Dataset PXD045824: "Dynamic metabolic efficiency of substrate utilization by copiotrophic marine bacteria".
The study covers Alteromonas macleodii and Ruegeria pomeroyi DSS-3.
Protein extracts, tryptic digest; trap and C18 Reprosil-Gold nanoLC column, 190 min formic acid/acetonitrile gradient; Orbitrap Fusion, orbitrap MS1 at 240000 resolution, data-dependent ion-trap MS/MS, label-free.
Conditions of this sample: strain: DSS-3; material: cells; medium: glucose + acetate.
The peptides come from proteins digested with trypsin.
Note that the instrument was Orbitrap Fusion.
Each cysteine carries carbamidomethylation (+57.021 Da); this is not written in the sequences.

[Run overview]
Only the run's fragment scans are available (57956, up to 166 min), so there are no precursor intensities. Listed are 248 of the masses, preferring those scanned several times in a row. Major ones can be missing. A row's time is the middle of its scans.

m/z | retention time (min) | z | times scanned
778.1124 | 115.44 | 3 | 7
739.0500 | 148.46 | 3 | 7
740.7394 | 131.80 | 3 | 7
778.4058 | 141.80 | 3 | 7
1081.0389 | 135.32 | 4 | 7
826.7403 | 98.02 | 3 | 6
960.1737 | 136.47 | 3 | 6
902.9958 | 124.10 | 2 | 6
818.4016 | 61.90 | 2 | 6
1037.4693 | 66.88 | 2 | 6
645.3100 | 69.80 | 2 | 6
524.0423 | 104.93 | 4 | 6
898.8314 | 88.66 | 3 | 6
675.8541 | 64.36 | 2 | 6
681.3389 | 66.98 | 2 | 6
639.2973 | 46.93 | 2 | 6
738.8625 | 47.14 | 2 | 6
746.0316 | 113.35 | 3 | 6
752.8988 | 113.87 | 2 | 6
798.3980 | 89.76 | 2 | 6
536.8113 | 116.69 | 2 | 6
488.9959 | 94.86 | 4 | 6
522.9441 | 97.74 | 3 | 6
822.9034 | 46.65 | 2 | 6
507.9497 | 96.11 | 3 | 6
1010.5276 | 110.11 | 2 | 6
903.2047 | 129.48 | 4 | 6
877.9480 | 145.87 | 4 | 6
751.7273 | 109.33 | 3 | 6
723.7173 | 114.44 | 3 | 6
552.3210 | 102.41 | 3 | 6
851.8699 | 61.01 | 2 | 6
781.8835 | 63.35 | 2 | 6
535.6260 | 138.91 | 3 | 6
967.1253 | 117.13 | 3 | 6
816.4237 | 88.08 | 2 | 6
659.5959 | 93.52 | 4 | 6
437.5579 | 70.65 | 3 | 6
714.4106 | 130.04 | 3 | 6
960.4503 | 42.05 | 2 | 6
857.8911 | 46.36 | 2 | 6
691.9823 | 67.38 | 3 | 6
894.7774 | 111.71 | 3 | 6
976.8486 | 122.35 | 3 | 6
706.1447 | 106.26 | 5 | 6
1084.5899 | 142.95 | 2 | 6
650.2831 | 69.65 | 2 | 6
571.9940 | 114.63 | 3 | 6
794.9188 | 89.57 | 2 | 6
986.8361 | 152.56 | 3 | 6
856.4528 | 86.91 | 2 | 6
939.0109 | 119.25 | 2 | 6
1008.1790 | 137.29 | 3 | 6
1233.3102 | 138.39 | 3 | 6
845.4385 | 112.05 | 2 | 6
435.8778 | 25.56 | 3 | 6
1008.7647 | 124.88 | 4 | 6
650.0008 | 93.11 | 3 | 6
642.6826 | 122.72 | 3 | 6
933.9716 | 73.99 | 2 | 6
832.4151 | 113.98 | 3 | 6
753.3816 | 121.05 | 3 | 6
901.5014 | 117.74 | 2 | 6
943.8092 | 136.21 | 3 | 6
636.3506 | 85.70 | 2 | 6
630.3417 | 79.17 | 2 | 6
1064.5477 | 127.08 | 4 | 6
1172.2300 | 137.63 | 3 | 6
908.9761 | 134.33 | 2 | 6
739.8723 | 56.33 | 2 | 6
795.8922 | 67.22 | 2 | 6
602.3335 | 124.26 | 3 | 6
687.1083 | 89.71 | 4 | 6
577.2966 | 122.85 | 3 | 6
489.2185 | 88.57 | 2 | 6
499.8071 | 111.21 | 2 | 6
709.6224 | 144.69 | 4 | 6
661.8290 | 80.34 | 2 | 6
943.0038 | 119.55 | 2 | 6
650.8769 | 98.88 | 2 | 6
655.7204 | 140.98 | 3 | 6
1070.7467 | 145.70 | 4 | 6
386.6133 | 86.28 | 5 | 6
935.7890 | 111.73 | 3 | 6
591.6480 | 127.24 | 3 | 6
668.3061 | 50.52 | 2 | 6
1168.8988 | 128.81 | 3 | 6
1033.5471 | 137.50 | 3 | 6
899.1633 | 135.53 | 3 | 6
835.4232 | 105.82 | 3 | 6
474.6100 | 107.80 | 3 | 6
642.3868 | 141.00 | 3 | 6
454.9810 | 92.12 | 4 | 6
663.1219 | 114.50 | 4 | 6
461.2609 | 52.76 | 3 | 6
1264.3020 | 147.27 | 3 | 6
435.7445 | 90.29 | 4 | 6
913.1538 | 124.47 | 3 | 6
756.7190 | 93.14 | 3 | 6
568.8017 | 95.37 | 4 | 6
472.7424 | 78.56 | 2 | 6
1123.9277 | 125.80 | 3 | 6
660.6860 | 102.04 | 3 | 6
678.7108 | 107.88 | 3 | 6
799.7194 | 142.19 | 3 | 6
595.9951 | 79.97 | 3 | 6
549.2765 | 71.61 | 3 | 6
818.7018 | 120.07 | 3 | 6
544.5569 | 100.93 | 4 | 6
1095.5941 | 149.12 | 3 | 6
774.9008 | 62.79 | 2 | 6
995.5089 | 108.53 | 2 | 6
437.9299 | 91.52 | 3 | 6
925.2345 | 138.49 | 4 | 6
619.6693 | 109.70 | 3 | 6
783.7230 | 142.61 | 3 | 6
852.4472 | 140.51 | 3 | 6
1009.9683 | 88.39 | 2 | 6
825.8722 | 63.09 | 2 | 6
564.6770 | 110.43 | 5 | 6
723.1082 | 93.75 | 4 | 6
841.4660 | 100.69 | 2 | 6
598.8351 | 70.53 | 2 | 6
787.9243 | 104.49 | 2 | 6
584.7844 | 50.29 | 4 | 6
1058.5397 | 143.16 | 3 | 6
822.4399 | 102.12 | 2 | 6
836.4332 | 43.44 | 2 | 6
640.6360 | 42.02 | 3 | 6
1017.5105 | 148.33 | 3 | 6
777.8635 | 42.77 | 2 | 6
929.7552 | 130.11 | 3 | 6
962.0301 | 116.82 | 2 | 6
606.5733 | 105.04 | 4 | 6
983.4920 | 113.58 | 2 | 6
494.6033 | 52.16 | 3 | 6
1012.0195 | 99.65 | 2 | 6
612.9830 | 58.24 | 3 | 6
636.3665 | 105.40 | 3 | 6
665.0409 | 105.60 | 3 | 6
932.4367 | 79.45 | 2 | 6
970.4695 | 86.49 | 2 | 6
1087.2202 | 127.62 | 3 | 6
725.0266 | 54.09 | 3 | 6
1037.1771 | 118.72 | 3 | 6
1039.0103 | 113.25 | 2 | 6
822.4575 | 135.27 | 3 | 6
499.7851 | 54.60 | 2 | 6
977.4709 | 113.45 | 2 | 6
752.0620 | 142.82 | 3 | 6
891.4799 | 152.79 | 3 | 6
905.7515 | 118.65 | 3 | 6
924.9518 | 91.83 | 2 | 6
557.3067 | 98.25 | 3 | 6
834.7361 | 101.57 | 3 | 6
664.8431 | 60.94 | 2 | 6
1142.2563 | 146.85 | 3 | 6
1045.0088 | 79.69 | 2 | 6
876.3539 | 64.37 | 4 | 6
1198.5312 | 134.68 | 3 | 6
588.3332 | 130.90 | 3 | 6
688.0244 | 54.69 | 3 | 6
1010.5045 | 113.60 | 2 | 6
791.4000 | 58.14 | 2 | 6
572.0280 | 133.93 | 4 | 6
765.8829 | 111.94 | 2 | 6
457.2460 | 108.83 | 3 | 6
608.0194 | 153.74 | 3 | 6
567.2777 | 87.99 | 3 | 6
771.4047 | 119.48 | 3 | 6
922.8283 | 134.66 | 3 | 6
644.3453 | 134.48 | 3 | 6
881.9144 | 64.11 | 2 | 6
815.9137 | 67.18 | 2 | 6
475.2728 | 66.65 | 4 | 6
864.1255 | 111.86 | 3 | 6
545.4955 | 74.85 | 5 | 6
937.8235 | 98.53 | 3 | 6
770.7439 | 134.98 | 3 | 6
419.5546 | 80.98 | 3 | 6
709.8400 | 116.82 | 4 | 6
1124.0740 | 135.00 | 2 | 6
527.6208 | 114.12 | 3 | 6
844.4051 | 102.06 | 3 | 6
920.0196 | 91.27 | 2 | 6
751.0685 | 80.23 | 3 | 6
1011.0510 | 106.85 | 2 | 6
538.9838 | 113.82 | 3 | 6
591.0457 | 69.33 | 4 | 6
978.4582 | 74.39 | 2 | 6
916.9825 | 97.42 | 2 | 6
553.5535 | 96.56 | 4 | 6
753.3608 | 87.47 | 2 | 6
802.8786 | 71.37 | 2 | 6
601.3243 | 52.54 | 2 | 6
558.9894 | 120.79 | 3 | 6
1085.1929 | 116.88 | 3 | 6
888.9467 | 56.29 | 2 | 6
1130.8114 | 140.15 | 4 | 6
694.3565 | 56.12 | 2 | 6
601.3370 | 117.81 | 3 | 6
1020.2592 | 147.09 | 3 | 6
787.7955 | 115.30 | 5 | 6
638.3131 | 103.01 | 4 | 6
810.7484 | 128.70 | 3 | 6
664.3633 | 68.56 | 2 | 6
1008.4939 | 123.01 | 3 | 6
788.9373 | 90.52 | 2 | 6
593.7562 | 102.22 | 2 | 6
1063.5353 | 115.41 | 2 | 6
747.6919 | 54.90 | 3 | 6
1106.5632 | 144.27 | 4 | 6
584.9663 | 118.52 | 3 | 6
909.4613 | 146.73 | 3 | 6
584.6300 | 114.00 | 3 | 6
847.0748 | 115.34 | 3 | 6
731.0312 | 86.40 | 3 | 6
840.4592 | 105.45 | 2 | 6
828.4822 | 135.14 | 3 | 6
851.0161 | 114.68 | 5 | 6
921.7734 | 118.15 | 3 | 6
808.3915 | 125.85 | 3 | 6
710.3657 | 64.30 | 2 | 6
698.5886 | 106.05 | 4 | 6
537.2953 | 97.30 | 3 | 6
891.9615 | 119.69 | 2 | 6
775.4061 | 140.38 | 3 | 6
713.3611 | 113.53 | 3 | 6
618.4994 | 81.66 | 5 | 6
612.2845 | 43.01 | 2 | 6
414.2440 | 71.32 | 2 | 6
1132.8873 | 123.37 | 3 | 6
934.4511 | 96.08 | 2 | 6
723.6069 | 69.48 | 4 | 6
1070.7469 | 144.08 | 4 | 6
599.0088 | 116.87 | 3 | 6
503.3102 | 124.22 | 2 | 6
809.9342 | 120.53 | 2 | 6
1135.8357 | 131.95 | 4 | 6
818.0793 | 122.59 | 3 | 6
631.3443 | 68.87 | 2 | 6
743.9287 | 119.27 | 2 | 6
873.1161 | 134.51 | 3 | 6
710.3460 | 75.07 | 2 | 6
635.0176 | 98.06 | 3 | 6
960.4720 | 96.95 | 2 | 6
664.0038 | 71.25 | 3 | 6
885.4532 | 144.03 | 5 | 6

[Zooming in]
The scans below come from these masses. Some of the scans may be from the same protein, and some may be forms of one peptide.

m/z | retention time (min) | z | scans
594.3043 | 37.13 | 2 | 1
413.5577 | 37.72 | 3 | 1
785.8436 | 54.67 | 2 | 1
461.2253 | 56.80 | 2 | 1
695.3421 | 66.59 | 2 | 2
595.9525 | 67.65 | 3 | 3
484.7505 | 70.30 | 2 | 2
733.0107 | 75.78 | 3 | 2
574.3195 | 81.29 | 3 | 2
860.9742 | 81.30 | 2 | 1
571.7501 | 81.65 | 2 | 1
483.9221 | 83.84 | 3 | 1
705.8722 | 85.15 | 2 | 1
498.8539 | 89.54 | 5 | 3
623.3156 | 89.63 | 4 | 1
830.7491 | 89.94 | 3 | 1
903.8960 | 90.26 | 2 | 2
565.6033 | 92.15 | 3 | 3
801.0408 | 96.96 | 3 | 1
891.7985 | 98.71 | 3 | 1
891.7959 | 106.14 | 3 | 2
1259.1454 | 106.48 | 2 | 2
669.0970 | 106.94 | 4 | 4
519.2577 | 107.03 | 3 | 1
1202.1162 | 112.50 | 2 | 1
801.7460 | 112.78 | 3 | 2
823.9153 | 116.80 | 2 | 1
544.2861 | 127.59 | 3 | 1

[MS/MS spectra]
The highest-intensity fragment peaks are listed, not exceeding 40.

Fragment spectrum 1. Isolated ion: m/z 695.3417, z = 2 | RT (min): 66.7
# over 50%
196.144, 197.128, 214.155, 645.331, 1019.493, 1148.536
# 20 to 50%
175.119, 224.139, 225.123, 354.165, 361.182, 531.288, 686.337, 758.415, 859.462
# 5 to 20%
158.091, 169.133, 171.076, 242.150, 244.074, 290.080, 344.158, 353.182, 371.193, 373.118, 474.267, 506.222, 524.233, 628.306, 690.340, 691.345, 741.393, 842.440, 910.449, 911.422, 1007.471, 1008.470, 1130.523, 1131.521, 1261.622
Peak annotations:
y1 +R	175.119
y3 +GE	361.182
y4 +L	474.267
y5 +G	531.288
y6 +N	645.331
y7 +I	758.415
y8 +T	859.462
y9 +C	1019.493
y10 +E	1148.536
y11 +I	1261.622
b2 +QI	242.150
b3 +E	371.193
y1-NH3	158.091
y3-NH3	344.158
y6-NH3	628.306
y7-NH3	741.393
y8-NH3	842.440
y10-H2O	1130.523
b2-H2O	224.139
b2-NH3	225.123
b3-H2O	353.182
b3-NH3	354.165
a2	214.155
parent-H2O 2+	686.337
int. EC	290.080
y10-H2O iso1	1131.521
Possible sequences:
  QIECTINGLGER: 0.99

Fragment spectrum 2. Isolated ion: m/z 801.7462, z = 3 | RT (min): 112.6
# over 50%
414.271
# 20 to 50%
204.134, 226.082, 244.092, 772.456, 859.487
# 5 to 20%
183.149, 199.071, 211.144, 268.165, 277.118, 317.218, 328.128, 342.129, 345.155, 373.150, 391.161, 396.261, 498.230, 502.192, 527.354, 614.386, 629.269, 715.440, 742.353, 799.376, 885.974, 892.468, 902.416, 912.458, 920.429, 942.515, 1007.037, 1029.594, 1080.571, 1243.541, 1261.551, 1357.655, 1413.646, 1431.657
Peak annotations:
y2 +GK	204.134
y3 +L	317.218
y4 +P	414.271
y5 +L	527.354
y6 +S	614.386
y7 +T	715.440
y8 +G	772.456
y9 +S	859.487
y11 +GL	1029.594
y17 2+	885.974
y18 2+ +I	942.515
y19 2+ +E	1007.037
y20 2+ +F	1080.571
b2 +EN	244.092
b3 +F	391.161
b7	920.429
b10 +PED	1261.551
b12 +IG	1431.657
y4-H2O	396.261
b2-H2O	226.082
b3-H2O	373.150
b4-H2O	502.192
b7-H2O	902.416
b10-H2O	1243.541
b12-H2O	1413.646
int. LP-CO	183.149
int. LP	211.144
int. PLG	268.165
int. FE	277.118
int. PED	342.129
int. RPED	498.230
Possible sequences:
  ENFEIMRPEDIGLSGTSLPLGK: 0.99

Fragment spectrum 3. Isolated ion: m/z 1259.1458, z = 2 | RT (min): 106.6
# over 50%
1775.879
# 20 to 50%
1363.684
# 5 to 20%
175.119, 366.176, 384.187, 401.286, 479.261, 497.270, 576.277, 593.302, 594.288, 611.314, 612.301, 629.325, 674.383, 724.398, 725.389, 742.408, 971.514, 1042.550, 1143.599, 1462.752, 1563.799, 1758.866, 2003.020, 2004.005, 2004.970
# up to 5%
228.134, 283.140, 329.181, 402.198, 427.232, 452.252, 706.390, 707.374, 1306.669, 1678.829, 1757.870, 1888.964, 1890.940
Peak annotations:
y1 +R	175.119
y3 +LI	401.286
y6 +SAD	674.383
y9 +PAE	971.514
y10 +A	1042.550
y11 +T	1143.599
y12 +Y	1306.669
y13 +G	1363.684
y14 +V	1462.752
y15 +T	1563.799
y16 +D	1678.829
y17 +P	1775.879
y18 +I	1888.964
y19 +N	2003.020
b5	402.198
b7 +IN	629.325
b8 +I	742.408
y17-H2O	1757.870
y17-NH3	1758.866
b4-H2O	283.140
b5-H2O	384.187
b6-H2O	497.270
b7-H2O	611.314
b7-NH3	612.301
b8-H2O	724.398
b8-NH3	725.389
int. IN	228.134
int. TIN	329.181
Possible sequences:
  AGATTINIPDTVGYTAPAESADLIR: 0.99

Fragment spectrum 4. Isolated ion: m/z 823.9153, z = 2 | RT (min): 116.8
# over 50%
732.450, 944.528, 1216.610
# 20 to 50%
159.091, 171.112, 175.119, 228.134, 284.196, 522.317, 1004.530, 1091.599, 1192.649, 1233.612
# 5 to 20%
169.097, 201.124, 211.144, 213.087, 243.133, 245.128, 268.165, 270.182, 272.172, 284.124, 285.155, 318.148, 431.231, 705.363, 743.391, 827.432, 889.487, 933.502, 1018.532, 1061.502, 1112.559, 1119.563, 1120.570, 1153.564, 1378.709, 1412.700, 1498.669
Peak annotations:
y1 +R	175.119
y2 +P	272.172
y8	933.502
y9 +A	1004.530
y10 +D	1119.563
y11 +P	1216.610
b2 +IG	171.112
b3 +L	284.196
b4 +M(+15.99)	431.231
int. PDA	284.124
int. GLM(+15.99)	318.148
Imm-W	159.091
y10 iso1	1120.570
Possible sequences:
  IGLM(+15.99)PDAGGTWFLPR: 0.90
Apparently also in the isolation window: AVVWTFPDPIPLHR (2+), giving b3 270.182, y4 522.317, y6 732.450, y8 944.528, y9 1091.599, y10 1192.649

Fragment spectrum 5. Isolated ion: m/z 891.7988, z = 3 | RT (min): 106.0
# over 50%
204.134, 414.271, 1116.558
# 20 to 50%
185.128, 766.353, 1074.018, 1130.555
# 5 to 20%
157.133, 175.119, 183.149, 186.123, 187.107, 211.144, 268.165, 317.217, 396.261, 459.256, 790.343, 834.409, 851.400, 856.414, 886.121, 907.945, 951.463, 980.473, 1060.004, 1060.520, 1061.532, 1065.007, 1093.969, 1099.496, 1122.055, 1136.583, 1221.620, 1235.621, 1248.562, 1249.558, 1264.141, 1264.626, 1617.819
Against scan 2, the neutral mass is about 270.16 Da heavier. The peaks in common include scan 2's y2, y3 and y4.
Peak annotations:
y2 +GK	204.134
y3 +L	317.217
y4 +P	414.271
b6	790.343
b12 2+	766.353
b14 2+ +IG	851.400
b15 2+ +L	907.945
b16 2+ +S	951.463
b19 2+ +GTS	1074.018
b20 2+ +L	1130.555
b22 2+ +PL	1235.621
b23 2+ +G	1264.141
y2-H2O	186.123
y2-NH3	187.107
y4-H2O	396.261
b19-H2O 2+	1065.007
parent-NH3 3+	886.121
int. LP-CO	183.149
int. LP	211.144
int. PLG	268.165
Possible sequences:
  NRENFEIMRPEDIGLSGTSLPLGK: 0.90

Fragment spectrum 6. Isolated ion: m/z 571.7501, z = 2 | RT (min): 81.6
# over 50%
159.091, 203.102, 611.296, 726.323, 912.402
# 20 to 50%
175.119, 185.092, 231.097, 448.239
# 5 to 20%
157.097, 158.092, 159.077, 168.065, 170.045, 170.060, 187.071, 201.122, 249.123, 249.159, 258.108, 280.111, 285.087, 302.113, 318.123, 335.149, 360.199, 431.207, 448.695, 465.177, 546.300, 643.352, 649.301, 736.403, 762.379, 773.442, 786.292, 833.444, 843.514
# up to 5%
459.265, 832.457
Peak annotations:
y1 +R	175.119
y2 +C	335.149
y4 +YL	611.296
y5 +D	726.323
y6 +W	912.402
b2 +TE	231.097
y1-NH3	158.092
y2-NH3	318.123
y3-NH3	431.207
a2	203.102
int. WD	302.113
int. WDY	465.177
Imm-W	159.091
Possible sequences:
  TEWDYLCR: 0.99

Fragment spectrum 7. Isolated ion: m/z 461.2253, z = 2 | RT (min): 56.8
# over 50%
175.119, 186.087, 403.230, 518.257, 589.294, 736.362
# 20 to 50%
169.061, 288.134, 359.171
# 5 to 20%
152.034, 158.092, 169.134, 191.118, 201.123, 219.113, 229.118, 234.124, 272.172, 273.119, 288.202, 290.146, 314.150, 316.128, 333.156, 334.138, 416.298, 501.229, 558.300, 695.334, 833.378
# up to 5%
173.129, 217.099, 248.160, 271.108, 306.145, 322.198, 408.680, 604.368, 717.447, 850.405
Peak annotations:
y1 +R	175.119
y2 +D	290.146
y3 +I	403.230
y4 +D	518.257
y5 +A	589.294
y6 +F	736.362
y7 +N	850.405
b2 +AN	186.087
b3 +F	333.156
y2-NH3	273.119
y4-NH3	501.229
y7-NH3	833.378
b2-NH3	169.061
b3-NH3	316.128
a2	158.092
int. FA-CO	191.118
int. DI-CO	201.123
int. FA	219.113
int. DI	229.118
int. FAD	334.138
Possible sequences:
  ANFADIDR: 0.99

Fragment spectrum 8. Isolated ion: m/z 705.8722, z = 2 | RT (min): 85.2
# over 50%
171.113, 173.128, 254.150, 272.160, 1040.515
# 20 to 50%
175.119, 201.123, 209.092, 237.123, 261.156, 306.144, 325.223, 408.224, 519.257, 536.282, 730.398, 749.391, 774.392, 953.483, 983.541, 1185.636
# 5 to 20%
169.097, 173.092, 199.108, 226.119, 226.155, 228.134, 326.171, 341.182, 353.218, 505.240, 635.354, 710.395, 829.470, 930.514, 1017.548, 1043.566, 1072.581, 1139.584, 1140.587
Peak annotations:
y2 +NK	261.156
y3 +F	408.224
y4 +Q	536.282
y5 +V	635.354
y6 +N	749.391
y8 +GF	953.483
y9 +S	1040.515
y10 +V	1139.584
b2 +VA	171.113
b3 +T	272.160
y4-NH3	519.257
b3-H2O	254.150
b4-H2O	353.218
int. AT	173.092
int. TV-CO	173.128
int. TV	201.123
int. VQ	228.134
y10 iso1	1140.587
Possible sequences:
  VATVSGFNVQFNK: 0.99
Apparently also in the isolation window: EPPASTVGALGWAR (2+), giving y1 175.119, y7 730.398, y8 829.470, y9 930.514, y10 1017.548, y12 1185.636

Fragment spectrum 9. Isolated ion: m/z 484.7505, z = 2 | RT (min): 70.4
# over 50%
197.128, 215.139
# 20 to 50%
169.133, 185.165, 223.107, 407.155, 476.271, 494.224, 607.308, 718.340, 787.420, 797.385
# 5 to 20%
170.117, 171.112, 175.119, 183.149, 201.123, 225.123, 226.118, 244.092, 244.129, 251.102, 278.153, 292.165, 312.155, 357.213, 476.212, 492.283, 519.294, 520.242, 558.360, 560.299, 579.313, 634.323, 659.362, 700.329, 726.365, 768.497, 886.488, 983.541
Peak annotations:
y4	476.271
y6 +SY	726.365
b2-H2O	225.123
b3-H2O	312.155
b6-H2O	718.340
a2	215.139
int. KDL	357.213
int. ISYK	492.283
int. SYKD	494.224
Possible sequences:
  EISYKDLT: 0.90

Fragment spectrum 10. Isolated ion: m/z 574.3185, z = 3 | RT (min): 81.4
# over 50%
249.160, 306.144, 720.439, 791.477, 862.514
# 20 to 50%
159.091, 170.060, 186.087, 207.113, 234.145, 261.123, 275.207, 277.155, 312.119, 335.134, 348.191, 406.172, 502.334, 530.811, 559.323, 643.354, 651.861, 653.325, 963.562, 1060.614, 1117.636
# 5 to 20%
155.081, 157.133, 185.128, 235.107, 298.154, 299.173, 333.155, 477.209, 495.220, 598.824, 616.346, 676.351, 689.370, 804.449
Peak annotations:
y2 +KK	275.207
y4 +NI	502.334
y6 +FA	720.439
y7 +A	791.477
y8 +A	862.514
y9 +T	963.562
y10 +P	1060.614
y10 2+	530.811
y11 +G	1117.636
y11 2+	559.323
y12 2+ +N	616.346
y13 2+ +A	651.861
b3 +AAY	306.144
y13-NH3 2+	643.354
int. GP	155.081
int. LA-CO	157.133
int. LA	185.128
int. AN	186.087
int. AY-CO	207.113
int. AY	235.107
int. YL-CO	249.160
int. YL	277.155
int. LAN	299.173
int. FAN	333.155
int. AYL	348.191
Possible sequences:
  AAYLANGPTAAFANIKK: 0.99

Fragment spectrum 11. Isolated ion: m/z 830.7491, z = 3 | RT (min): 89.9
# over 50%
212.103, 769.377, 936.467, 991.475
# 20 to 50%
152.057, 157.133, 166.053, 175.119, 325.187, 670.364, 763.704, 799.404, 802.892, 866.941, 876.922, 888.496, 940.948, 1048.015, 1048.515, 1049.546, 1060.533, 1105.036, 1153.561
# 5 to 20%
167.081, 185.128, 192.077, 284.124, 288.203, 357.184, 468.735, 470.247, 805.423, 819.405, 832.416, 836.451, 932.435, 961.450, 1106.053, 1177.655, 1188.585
Peak annotations:
y1 +R	175.119
y4 +SHA	470.247
y6 +TV	670.364
y7 +E	799.404
y8 +H	936.467
y8 2+	468.735
y9 +I	1049.546
y14 2+	819.405
y15 2+ +D	876.922
y16 2+ +Q	940.948
y17 2+ +T	991.475
y18 2+ +L	1048.015
y19 2+ +N	1105.036
y20 2+ +P	1153.561
b2 +AI	185.128
y16-NH3 2+	932.435
b14-NH3 2+	769.377
a2	157.133
int. PN	212.103
int. IPN	325.187
y18 2+ iso1	1048.515
Possible sequences:
  AIPNLTQDEMAEKIHETVSHAR: 0.99

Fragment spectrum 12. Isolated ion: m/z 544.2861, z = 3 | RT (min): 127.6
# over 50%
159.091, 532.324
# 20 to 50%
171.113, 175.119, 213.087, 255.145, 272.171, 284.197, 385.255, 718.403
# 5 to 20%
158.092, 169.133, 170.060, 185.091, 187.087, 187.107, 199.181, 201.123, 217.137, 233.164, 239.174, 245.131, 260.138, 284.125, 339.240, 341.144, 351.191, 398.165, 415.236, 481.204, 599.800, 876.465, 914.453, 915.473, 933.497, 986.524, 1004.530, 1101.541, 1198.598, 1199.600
Against scan 4, this peptide measures about 15.98 Da lighter. The peaks in common include scan 4's b2, b3, y1, y2, y8 and y9.
Peak annotations:
y1 +R	175.119
y2 +P	272.171
y3 +L	385.255
y4 +F	532.324
y5 +W	718.403
y7 +GT	876.465
y8 +G	933.497
y9 +A	1004.530
b2 +IG	171.113
b3 +L	284.197
b4 +M	415.236
y1-NH3	158.092
y2-NH3	255.145
y5-NH3 2+	351.191
y9-H2O	986.524
y10-H2O	1101.541
y11-H2O	1198.598
y11-H2O 2+	599.800
int. PD-CO	185.091
int. PD	213.087
int. LM-CO	217.137
int. LM	245.131
int. PDA	284.125
int. PDAG	341.144
int. PDAGG	398.165
Imm-W	159.091
y11-H2O iso1	1199.600
Possible sequences:
  IGLMPDAGGTWFLPR: 0.99

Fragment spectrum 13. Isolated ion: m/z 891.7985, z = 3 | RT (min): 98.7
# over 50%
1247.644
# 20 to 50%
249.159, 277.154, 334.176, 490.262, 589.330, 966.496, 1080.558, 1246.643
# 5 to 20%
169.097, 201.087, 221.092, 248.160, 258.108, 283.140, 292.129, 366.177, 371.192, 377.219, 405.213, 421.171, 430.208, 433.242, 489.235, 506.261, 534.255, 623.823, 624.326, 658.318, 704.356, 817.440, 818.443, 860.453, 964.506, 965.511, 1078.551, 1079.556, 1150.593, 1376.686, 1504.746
Peak annotations:
y16 2+	860.453
y18 2+ +PD	966.496
b4-H2O	283.140
Possible sequences:
  AGATTINIPDTVGYTAPAESADLIRR: 0.60
Apparently also in the isolation window: LYGAEPANFLDVGGGATK (2+), giving y2 248.160, b2 277.154, b3 334.176, b4 405.213, y5 433.242, y6 490.262, b5 534.255, y7 589.330, y8 704.356, y9 817.440, y10 964.506, y11 1078.551, y13 1246.643

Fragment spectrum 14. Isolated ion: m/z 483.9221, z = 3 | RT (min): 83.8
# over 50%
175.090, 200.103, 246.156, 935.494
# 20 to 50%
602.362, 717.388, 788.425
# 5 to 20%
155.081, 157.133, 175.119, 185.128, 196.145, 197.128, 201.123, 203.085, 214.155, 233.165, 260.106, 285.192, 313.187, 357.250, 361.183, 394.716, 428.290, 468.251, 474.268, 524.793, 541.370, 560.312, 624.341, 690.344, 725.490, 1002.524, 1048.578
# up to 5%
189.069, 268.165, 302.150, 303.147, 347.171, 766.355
Peak annotations:
y1 +R	175.119
y2 +A	246.156
y3 +D	361.183
y4 +I	474.268
y5 +K	602.362
y6 +D	717.388
y7 +A	788.425
y7 2+	394.716
y8 +F	935.494
y8 2+	468.251
y9 +L	1048.578
y9 2+	524.793
y10 2+ +A	560.312
y12 2+ +GA	624.341
b2 +AM	203.085
b3 +G	260.106
a2	175.090
int. AL-CO	157.133
int. AL	185.128
int. MG	189.069
int. GAA	200.103
Possible sequences:
  AMGAALFADKIDAR: 0.99
Apparently also in the isolation window: QIALIAPIK (2+), giving b3 313.187, y3 357.250, y5 541.370, y7 725.490

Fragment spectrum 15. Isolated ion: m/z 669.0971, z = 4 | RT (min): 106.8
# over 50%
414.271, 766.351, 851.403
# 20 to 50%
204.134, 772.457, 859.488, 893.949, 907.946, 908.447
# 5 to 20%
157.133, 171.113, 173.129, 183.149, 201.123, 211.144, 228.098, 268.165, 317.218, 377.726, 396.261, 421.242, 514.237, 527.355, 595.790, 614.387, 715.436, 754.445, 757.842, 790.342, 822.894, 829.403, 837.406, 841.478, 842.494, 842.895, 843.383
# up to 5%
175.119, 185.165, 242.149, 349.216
Same neutral mass as scan 5, in a different charge state. Shared peaks include scan 5's b6, b12 2+, b14 2+, b15 2+, y2, y3 and y4.
Peak annotations:
y2 +GK	204.134
y3 +L	317.218
y4 +P	414.271
y5 +L	527.355
y6 +S	614.387
y7 +T	715.436
y8 +G	772.457
y9 +S	859.488
b4	514.237
b6 +FE	790.342
b9 2+ +IMR	595.790
b12 2+ +PED	766.351
b13 2+ +I	822.894
b14 2+ +G	851.403
b15 2+ +L	907.946
y4-H2O	396.261
y7-H2O 2+	349.216
y8-H2O	754.445
y8-H2O 2+	377.726
y9-H2O	841.478
y9-H2O 2+	421.242
b12-NH3 2+	757.842
b14-NH3 2+	842.895
int. IG	171.113
int. LS-CO	173.129
int. LP-CO	183.149
int. LS	201.123
int. LP	211.144
int. PLG	268.165
b15 2+ iso1	908.447
Possible sequences:
  NRENFEIMRPEDIGLSGTSLPLGK: 0.99

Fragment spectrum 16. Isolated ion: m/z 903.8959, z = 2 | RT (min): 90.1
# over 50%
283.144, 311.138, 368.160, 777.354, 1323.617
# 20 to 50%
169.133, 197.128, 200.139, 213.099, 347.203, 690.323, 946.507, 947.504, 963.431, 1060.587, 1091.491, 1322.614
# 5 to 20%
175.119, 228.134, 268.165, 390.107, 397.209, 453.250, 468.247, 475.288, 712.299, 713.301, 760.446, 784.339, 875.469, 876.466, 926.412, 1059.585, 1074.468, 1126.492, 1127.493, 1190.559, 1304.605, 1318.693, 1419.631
Peak annotations:
y1 +R	175.119
y3 +AT	347.203
y6 +PMD	690.323
y7 +S	777.354
y8 +W	963.431
y9 +Q	1091.491
y10 +V	1190.559
y11 +N	1304.605
y12 +D	1419.631
b2 +NL	228.134
y9-NH3	1074.468
a2	200.139
int. CDN	390.107
Possible sequences:
  NLCDNVQWSPMDATR: 0.99

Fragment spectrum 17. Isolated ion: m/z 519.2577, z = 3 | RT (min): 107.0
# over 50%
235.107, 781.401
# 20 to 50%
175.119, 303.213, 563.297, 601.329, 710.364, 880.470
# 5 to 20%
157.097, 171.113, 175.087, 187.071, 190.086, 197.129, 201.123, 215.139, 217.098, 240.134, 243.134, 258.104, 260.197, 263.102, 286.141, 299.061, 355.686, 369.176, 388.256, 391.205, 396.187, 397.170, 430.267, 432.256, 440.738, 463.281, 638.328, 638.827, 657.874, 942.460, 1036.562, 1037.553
Peak annotations:
y1 +R	175.119
y2 +K	303.213
y3 +E	432.256
y4 +M	563.297
y5 +F	710.364
y5 2+	355.686
y6 +A	781.401
y6 2+	391.205
y7 +V	880.470
y7 2+	440.738
y9 +GV	1036.562
b2 +DF	263.102
y11-H2O 2+	638.328
y11-NH3 2+	638.827
a2	235.107
int. GV	157.097
int. VA	171.113
int. EG	187.071
int. EGV	286.141
Possible sequences:
  DFQEGVVAFMEKR: 0.99

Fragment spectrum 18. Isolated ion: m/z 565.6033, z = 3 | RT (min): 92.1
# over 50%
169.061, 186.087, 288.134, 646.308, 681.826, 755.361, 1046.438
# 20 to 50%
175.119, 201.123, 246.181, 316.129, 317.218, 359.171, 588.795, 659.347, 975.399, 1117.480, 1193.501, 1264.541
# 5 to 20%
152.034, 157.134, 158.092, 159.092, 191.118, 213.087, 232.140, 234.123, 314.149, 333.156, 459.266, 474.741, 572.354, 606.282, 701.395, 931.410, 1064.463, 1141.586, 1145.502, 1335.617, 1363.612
Peak annotations:
y2 +VK	246.181
y3 +A	317.218
y7 2+	474.741
y9 2+ +ID	588.795
y10 2+ +D	646.308
y11 2+ +A	681.826
y12 2+ +F	755.361
b2 +AN	186.087
b3 +F	333.156
b2-NH3	169.061
b3-NH3	316.129
b9-NH3	1046.438
a2	158.092
Imm-W	159.092
Possible sequences:
  ANFADIDRCWEAVK: 0.99

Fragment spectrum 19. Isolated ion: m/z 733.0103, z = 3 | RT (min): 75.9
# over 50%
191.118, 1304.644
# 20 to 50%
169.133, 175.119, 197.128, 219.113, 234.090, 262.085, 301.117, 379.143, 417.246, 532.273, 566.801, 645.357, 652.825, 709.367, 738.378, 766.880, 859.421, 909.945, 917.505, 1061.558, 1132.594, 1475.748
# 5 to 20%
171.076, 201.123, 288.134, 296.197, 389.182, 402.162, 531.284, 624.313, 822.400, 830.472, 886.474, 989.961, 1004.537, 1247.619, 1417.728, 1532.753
Peak annotations:
y1 +R	175.119
y3 +LE	417.246
y4 +D	532.273
y5 +I	645.357
y7 +GK	830.472
y8 +S	917.505
y9 +S	1004.537
y10 +G	1061.558
y10 2+	531.284
y11 +A	1132.594
y11 2+	566.801
y12 +D	1247.619
y12 2+	624.313
y13 +G	1304.644
y13 2+	652.825
y14 +L	1417.728
y14 2+	709.367
y15 +D	1532.753
y15 2+	766.880
y17 2+ +GQ	859.421
y18 2+ +T	909.945
y19 2+ +C	989.961
b2 +AF	219.113
b3 +C	379.143
y16-NH3 2+	822.400
a2	191.118
int. CT-CO	234.090
int. CT	262.085
int. GQD	301.117
int. TGQD	402.162
Possible sequences:
  AFCTGQDLGDAGSSGKIDLER: 0.99

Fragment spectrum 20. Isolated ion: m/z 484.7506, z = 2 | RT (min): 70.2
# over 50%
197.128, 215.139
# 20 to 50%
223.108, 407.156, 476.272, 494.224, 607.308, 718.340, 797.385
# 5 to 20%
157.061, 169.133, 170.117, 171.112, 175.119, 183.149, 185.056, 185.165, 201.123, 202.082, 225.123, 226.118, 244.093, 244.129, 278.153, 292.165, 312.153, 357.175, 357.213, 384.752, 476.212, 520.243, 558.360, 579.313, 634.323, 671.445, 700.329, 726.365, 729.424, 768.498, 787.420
Peak annotations:
y4	476.272
y6 +SY	726.365
b2-H2O	225.123
b3-H2O	312.153
b6-H2O	718.340
a2	215.139
int. KDL	357.213
int. SYKD	494.224
Possible sequences:
  EISYKDLT: 0.90

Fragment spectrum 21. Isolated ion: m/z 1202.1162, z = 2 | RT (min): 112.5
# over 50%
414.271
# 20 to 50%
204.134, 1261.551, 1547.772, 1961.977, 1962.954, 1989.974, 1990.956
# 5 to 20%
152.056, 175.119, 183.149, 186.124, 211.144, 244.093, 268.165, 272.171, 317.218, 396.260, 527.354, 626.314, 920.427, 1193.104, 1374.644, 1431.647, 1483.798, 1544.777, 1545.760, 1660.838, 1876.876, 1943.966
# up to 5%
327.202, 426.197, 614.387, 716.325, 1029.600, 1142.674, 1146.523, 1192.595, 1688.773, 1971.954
Same neutral mass as scan 2, in a different charge state and at about the same time. Shared peaks include that scan's b10, b12, y2, y3, y4, y5, y6 and y11.
Peak annotations:
y2 +GK	204.134
y3 +L	317.218
y4 +P	414.271
y5 +L	527.354
y6 +S	614.387
y11	1029.600
y12 +I	1142.674
y15 +PED	1483.798
b2 +EN	244.093
b7	920.427
b9 +PE	1146.523
b10 +D	1261.551
b11 +I	1374.644
b12 +G	1431.647
b12 2+	716.325
b17	1876.876
b18 +L	1989.974
y2-H2O	186.124
y4-H2O	396.260
b18-H2O	1971.954
parent-H2O 2+	1193.104
int. LP-CO	183.149
int. LP	211.144
int. PLG	268.165
Possible sequences:
  ENFEIMRPEDIGLSGTSLPLGK: 0.99

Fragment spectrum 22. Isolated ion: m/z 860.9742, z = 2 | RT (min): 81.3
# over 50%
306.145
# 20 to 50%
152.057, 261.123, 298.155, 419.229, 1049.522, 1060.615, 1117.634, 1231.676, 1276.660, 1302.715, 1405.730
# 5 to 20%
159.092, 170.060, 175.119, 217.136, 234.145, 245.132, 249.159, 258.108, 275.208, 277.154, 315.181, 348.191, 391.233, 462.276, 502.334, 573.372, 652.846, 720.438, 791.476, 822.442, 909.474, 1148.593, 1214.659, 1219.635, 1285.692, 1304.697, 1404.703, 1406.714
Same neutral mass as scan 10, in a different charge state and at about the same time. Shared peaks include that scan's b3, y2, y4, y6, y7, y10 and y11.
Peak annotations:
y2 +KK	275.208
y4 +NI	502.334
y5 +A	573.372
y6 +F	720.438
y7 +A	791.476
y10 +PTA	1060.615
y11 +G	1117.634
y12 +N	1231.676
y13 +A	1302.715
b3 +AAY	306.145
b4 +L	419.229
y12-NH3	1214.659
y13-NH3	1285.692
a4	391.233
int. YL-CO	249.159
int. YL	277.154
int. AYL	348.191
Possible sequences:
  AAYLANGPTAAFANIKK: 0.99

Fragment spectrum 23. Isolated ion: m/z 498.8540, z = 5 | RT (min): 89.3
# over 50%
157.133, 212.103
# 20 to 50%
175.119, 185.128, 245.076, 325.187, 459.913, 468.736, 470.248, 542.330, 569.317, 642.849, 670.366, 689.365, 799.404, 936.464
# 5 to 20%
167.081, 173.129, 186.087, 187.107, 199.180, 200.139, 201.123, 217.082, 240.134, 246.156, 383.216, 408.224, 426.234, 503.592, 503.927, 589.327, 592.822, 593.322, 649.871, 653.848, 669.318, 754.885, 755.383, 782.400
Same neutral mass as scan 11, at another charge. Shared peaks include scan 11's b2, y1, y4, y6, y7, y8 and y8 2+.
Peak annotations:
y1 +R	175.119
y2 +A	246.156
y3 +H	383.216
y4 +S	470.248
y5 +V	569.317
y6 +T	670.366
y7 +E	799.404
y8 +H	936.464
y8 2+	468.736
y10 2+ +KI	589.327
y11 2+ +E	653.848
y12 2+ +A	689.365
y12 3+	459.913
y13 2+ +M	754.885
y13 3+	503.592
b2 +AI	185.128
a2	157.133
int. TV-CO	173.129
int. VS	187.107
int. TV	201.123
int. PN	212.103
int. DE-CO	217.082
int. DE	245.076
int. IPN	325.187
int. PNLT	426.234
int. PNLTQD	669.318
y13 3+ iso1	503.927
y13 2+ iso1	755.383
Possible sequences:
  AIPNLTQDEMAEKIHETVSHAR: 0.99

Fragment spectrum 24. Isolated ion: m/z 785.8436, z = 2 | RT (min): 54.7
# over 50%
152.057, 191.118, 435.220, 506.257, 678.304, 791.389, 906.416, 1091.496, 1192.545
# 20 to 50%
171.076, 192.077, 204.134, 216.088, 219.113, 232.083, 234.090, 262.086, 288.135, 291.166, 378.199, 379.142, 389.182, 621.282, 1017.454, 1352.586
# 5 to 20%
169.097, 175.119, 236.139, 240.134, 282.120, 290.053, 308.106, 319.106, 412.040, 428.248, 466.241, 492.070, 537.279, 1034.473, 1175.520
Compared with scan 19, the neutral mass is about 626.34 Da lighter. Recurring here: scan 19's b2 and b3. Moved by the same mass: that scan's y7 to 204.134 (y2 here), y8 to 291.166 (y3 here), y9 to 378.199 (y4 here), y10 to 435.220 (y5 here), y11 to 506.257 (y6 here).
Peak annotations:
y2 +GK	204.134
y3 +S	291.166
y4 +S	378.199
y5 +G	435.220
y6 +A	506.257
y7 +D	621.282
y8 +G	678.304
y9 +L	791.389
y10 +D	906.416
y11 +Q	1034.473
y12 +G	1091.496
y13 +T	1192.545
y14 +C	1352.586
b2 +AF	219.113
b3 +C	379.142
y11-NH3	1017.454
y13-NH3	1175.520
a2	191.118
int. CT-CO	234.090
int. CT	262.086
int. FC	308.106
int. CTG	319.106
Possible sequences:
  AFCTGQDLGDAGSSGK: 0.99

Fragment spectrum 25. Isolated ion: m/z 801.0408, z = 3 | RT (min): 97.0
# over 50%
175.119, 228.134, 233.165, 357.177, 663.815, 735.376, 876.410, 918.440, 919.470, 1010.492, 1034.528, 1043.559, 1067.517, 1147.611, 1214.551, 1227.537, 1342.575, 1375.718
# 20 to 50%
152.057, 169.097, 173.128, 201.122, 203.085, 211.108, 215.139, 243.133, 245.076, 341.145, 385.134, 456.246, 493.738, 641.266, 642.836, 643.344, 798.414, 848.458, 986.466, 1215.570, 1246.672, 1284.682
Peak annotations:
y1 +R	175.119
y11	1227.537
y16 2+	876.410
y19-NH3 2+	1010.492
Possible sequences:
  GSYGTALPDQLAAEAHLQGECGR: 0.60
Apparently also in the isolation window: VQEVIDAIYAAGTPR (2+), giving b2 228.134, b3 357.177, b4 456.246, y7 735.376, y8 848.458, y10 1034.528, y11 1147.611, y12 1246.672, y13 1375.718

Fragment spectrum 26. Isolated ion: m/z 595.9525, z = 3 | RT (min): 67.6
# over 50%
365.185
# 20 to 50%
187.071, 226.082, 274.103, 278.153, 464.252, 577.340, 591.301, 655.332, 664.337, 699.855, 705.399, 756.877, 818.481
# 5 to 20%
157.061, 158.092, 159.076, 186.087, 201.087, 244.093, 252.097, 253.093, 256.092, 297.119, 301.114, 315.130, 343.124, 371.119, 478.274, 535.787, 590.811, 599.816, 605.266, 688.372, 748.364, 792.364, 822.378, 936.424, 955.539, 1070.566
Peak annotations:
y2 +MK	278.153
y3 +S	365.185
y4 +V	464.252
y5 +L	577.340
y6 +Q	705.399
y7 +L	818.481
y8 +H	955.539
y8 2+	478.274
y9 +D	1070.566
y9 2+	535.787
y10 2+ +Q	599.816
y11 2+ +E	664.337
y12 2+ +A	699.855
y13 2+ +N	756.877
b3 +SGE	274.103
b11 2+	605.266
y6-NH3	688.372
y10-H2O 2+	590.811
y10-NH3 2+	591.301
y11-H2O 2+	655.332
y13-NH3 2+	748.364
b3-H2O	256.092
b4-NH3	371.119
int. NA-CO	158.092
int. GE-CO	159.076
int. NA	186.087
int. GE	187.071
int. AE	201.087
int. EN-H2O	226.082
int. EN	244.093
int. DH	253.093
int. ENA-H2O	297.119
int. GEN	301.114
int. ENA	315.130
Possible sequences:
  SGENAEQDHLQLVSMK: 0.99

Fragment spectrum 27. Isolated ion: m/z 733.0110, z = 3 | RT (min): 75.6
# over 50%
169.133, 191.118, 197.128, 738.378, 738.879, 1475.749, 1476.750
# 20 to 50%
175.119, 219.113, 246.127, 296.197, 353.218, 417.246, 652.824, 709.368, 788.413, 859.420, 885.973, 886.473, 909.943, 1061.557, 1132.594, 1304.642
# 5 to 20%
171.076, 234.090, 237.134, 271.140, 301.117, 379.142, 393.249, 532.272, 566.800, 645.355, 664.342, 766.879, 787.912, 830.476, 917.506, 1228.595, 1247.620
The same precursor as scan 19 and at about the same time. Shared peaks include scan 19's y11 2+, y12, y13, y13 2+, y14 2+, y15 2+, y17 2+ and y18 2+.
Peak annotations:
y1 +R	175.119
y3 +LE	417.246
y4 +D	532.272
y5 +I	645.355
y7 +GK	830.476
y8 +S	917.506
y10 +GS	1061.557
y11 +A	1132.594
y11 2+	566.800
y12 +D	1247.620
y13 +G	1304.642
y13 2+	652.824
y14 2+ +L	709.368
y15 2+ +D	766.879
y17 2+ +GQ	859.420
y18 2+ +T	909.943
b2 +AF	219.113
b3 +C	379.142
a2	191.118
Possible sequences:
  AFCTGQDLGDAGSSGKIDLER: 0.99

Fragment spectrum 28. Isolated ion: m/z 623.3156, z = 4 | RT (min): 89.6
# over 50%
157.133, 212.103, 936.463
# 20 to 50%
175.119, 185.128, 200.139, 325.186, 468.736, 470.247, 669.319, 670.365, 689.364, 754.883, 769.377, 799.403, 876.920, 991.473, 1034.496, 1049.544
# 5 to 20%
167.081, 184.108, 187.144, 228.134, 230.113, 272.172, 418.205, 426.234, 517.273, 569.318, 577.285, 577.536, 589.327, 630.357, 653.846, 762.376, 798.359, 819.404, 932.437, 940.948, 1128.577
Same neutral mass as scan 23, in a different charge state and at about the same time. The peaks in common include scan 23's y6, y7, y8, y8 2+, y10 2+, y11 2+, y12 2+ and y13 2+.
Peak annotations:
y1 +R	175.119
y4 +SHA	470.247
y5 +V	569.318
y6 +T	670.365
y7 +E	799.403
y8 +H	936.463
y8 2+	468.736
y9 +I	1049.544
y10 2+ +K	589.327
y11 2+ +E	653.846
y12 2+ +A	689.364
y13 2+ +M	754.883
y14 2+ +E	819.404
y15 2+ +D	876.920
y16 2+ +Q	940.948
y17 2+ +T	991.473
y20 3+ +PNL	769.377
y20 4+	577.285
b2 +AI	185.128
y16-NH3 2+	932.437
a2	157.133
int. PN-CO	184.108
int. NL-CO	200.139
int. PN	212.103
int. NL	228.134
int. TQ	230.113
int. IPN	325.186
int. PNLT	426.234
int. PNLTQD	669.319
y20 4+ iso1	577.536
Possible sequences:
  AIPNLTQDEMAEKIHETVSHAR: 0.99

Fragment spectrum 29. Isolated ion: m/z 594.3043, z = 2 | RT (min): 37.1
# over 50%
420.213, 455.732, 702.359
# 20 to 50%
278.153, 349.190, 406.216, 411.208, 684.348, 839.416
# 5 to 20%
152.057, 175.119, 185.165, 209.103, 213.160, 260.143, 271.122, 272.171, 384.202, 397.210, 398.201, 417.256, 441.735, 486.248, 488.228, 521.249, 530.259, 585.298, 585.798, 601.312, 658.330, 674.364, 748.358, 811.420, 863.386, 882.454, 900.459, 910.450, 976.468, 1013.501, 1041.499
Peak annotations:
y2 +MK	278.153
y3 +A	349.190
y4 +H	486.248
y8	900.459
b4	488.228
b5 +I	601.312
b6 +T	702.359
b7 +H	839.416
b7 2+	420.213
b8 +A	910.450
b8 2+	455.732
b9 +M	1041.499
b9 2+	521.249
y2-H2O	260.143
y8-H2O	882.454
b2-NH3	271.122
b6-H2O	684.348
b7-H2O 2+	411.208
a6	674.364
a7	811.420
a9	1013.501
parent-H2O 2+	585.298
int. HA	209.103
parent-H2O 2+ iso1	585.798
Possible sequences:
  MRAEITHAMK: 0.99

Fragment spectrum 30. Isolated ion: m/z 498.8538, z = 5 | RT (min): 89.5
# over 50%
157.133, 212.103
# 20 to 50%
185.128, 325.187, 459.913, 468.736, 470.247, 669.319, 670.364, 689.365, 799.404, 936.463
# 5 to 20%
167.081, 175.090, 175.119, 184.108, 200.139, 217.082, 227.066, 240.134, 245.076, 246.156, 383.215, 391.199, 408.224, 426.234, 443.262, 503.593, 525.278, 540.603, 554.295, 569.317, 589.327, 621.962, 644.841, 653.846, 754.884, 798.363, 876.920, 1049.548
The same neutral mass as scan 28, in a different charge state and at about the same time. The peaks in common include scan 28's y8, y8 2+, y9, y10 2+, y11 2+, y12 2+, y13 2+ and y15 2+.
Peak annotations:
y1 +R	175.119
y2 +A	246.156
y3 +H	383.215
y4 +S	470.247
y5 +V	569.317
y6 +T	670.364
y7 +E	799.404
y8 +H	936.463
y8 2+	468.736
y9 +I	1049.548
y9 2+	525.278
y10 2+ +K	589.327
y11 2+ +E	653.846
y12 2+ +A	689.365
y12 3+	459.913
y13 2+ +M	754.884
y13 3+	503.593
y15 2+ +DE	876.920
b2 +AI	185.128
y7-H2O 2+	391.199
y11-H2O 2+	644.841
a2	157.133
int. PN-CO	184.108
int. PN	212.103
int. DE-CO	217.082
int. DE-H2O	227.066
int. DE	245.076
int. IPN	325.187
int. PNLT	426.234
int. PNLTQ	554.295
int. PNLTQD	669.319
Possible sequences:
  AIPNLTQDEMAEKIHETVSHAR: 0.99

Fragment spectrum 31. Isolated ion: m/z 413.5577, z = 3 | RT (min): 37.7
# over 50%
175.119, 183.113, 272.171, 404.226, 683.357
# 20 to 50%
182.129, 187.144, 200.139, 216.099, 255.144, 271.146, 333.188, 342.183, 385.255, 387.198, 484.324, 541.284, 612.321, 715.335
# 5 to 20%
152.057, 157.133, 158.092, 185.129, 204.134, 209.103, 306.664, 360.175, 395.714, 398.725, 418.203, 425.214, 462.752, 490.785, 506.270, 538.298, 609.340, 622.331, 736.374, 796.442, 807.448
Peak annotations:
y1 +R	175.119
y3 +GT	333.188
y4 +A	404.226
y5 +H	541.284
y5 2+	271.146
y6 +A	612.321
y6 2+	306.664
y7 +A	683.357
y7 2+	342.183
y8 +L	796.442
y8 2+	398.725
y10 2+ +GA	462.752
y11 2+ +S	506.270
y1-NH3	158.092
y4-NH3	387.198
b5-H2O	425.214
b6-H2O	538.298
b7-H2O	609.340
a2	200.139
int. AL-CO	157.133
int. AL	185.129
int. AH	209.103
int. SGA	216.099
Possible sequences:
  QVSGALAAHAGTR: 0.99

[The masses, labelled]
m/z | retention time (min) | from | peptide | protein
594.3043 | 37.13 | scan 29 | MRAEITHAMK | Enoyl-CoA hydratase/isomerase family protein (Q5LS86)
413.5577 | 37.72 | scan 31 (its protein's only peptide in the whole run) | QVSGALAAHAGTR | HutD family protein (Q5LRI1) (rests on one peptide)
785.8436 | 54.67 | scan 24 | AFCTGQDLGDAGSSGK | Enoyl-CoA hydratase/isomerase family protein (Q5LS86)
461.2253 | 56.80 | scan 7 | ANFADIDR | leuA
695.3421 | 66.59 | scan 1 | QIECTINGLGER | leuA
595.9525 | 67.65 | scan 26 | SGENAEQDHLQLVSMK | leuA
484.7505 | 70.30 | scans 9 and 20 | EISYKDLT | leuA
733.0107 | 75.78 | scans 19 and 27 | AFCTGQDLGDAGSSGKIDLER | Enoyl-CoA hydratase/isomerase family protein (Q5LS86)
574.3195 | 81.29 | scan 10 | AAYLANGPTAAFANIKK | Enoyl-CoA hydratase/isomerase family protein (Q5LS86)
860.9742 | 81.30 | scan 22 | AAYLANGPTAAFANIKK | Enoyl-CoA hydratase/isomerase family protein (Q5LS86)
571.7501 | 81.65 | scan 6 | TEWDYLCR | leuA
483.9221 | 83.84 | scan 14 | AMGAALFADKIDAR | Enoyl-CoA hydratase/isomerase family protein (Q5LS86)
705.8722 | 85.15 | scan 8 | VATVSGFNVQFNK | leuA
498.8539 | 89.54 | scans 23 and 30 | AIPNLTQDEMAEKIHETVSHAR | leuA
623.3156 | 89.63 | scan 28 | AIPNLTQDEMAEKIHETVSHAR | leuA
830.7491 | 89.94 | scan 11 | AIPNLTQDEMAEKIHETVSHAR | leuA
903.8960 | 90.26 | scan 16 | NLCDNVQWSPMDATR | leuA
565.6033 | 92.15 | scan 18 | ANFADIDRCWEAVK | leuA
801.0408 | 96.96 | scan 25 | GSYGTALPDQLAAEAHLQGECGR (uncertain) | Enoyl-CoA hydratase/isomerase family protein (Q5LS86), if the peptide is right
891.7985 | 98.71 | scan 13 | AGATTINIPDTVGYTAPAESADLIRR (uncertain) | leuA, if the peptide is right
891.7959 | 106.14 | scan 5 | NRENFEIMRPEDIGLSGTSLPLGK | leuA
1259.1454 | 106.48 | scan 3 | AGATTINIPDTVGYTAPAESADLIR | leuA
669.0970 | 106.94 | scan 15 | NRENFEIMRPEDIGLSGTSLPLGK | leuA
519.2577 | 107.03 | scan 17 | DFQEGVVAFMEKR | Enoyl-CoA hydratase/isomerase family protein (Q5LS86)
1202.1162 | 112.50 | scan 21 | ENFEIMRPEDIGLSGTSLPLGK | leuA
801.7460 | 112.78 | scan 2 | ENFEIMRPEDIGLSGTSLPLGK | leuA
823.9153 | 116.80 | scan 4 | IGLM(+15.99)PDAGGTWFLPR | Enoyl-CoA hydratase/isomerase family protein (Q5LS86)
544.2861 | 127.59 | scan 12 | IGLMPDAGGTWFLPR | Enoyl-CoA hydratase/isomerase family protein (Q5LS86)

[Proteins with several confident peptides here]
- Scans 1, 2, 3, 5, 6, 7, 8, 9, 11, 15, 16, 18, 20, 21, 23, 26, 28 and 30: 12 peptides of 2-isopropylmalate synthase (leuA, Q5LWC0). These scans cover residues 81-94, 113-157, 165-189, 228-239, 277-289, 311-334, 385-400 and 517-524 of its 524 residues. Scan 13 may belong here too.
- Scans 4, 10, 12, 14, 17, 19, 22, 24, 27 and 29: 7 peptides of Enoyl-CoA hydratase/isomerase family protein (SPO1882, Q5LS86). These scans cover residues 32-41, 58-78, 135-149, 156-169, 194-210 and 239-251 of its 258 residues. Scan 25 may belong here too.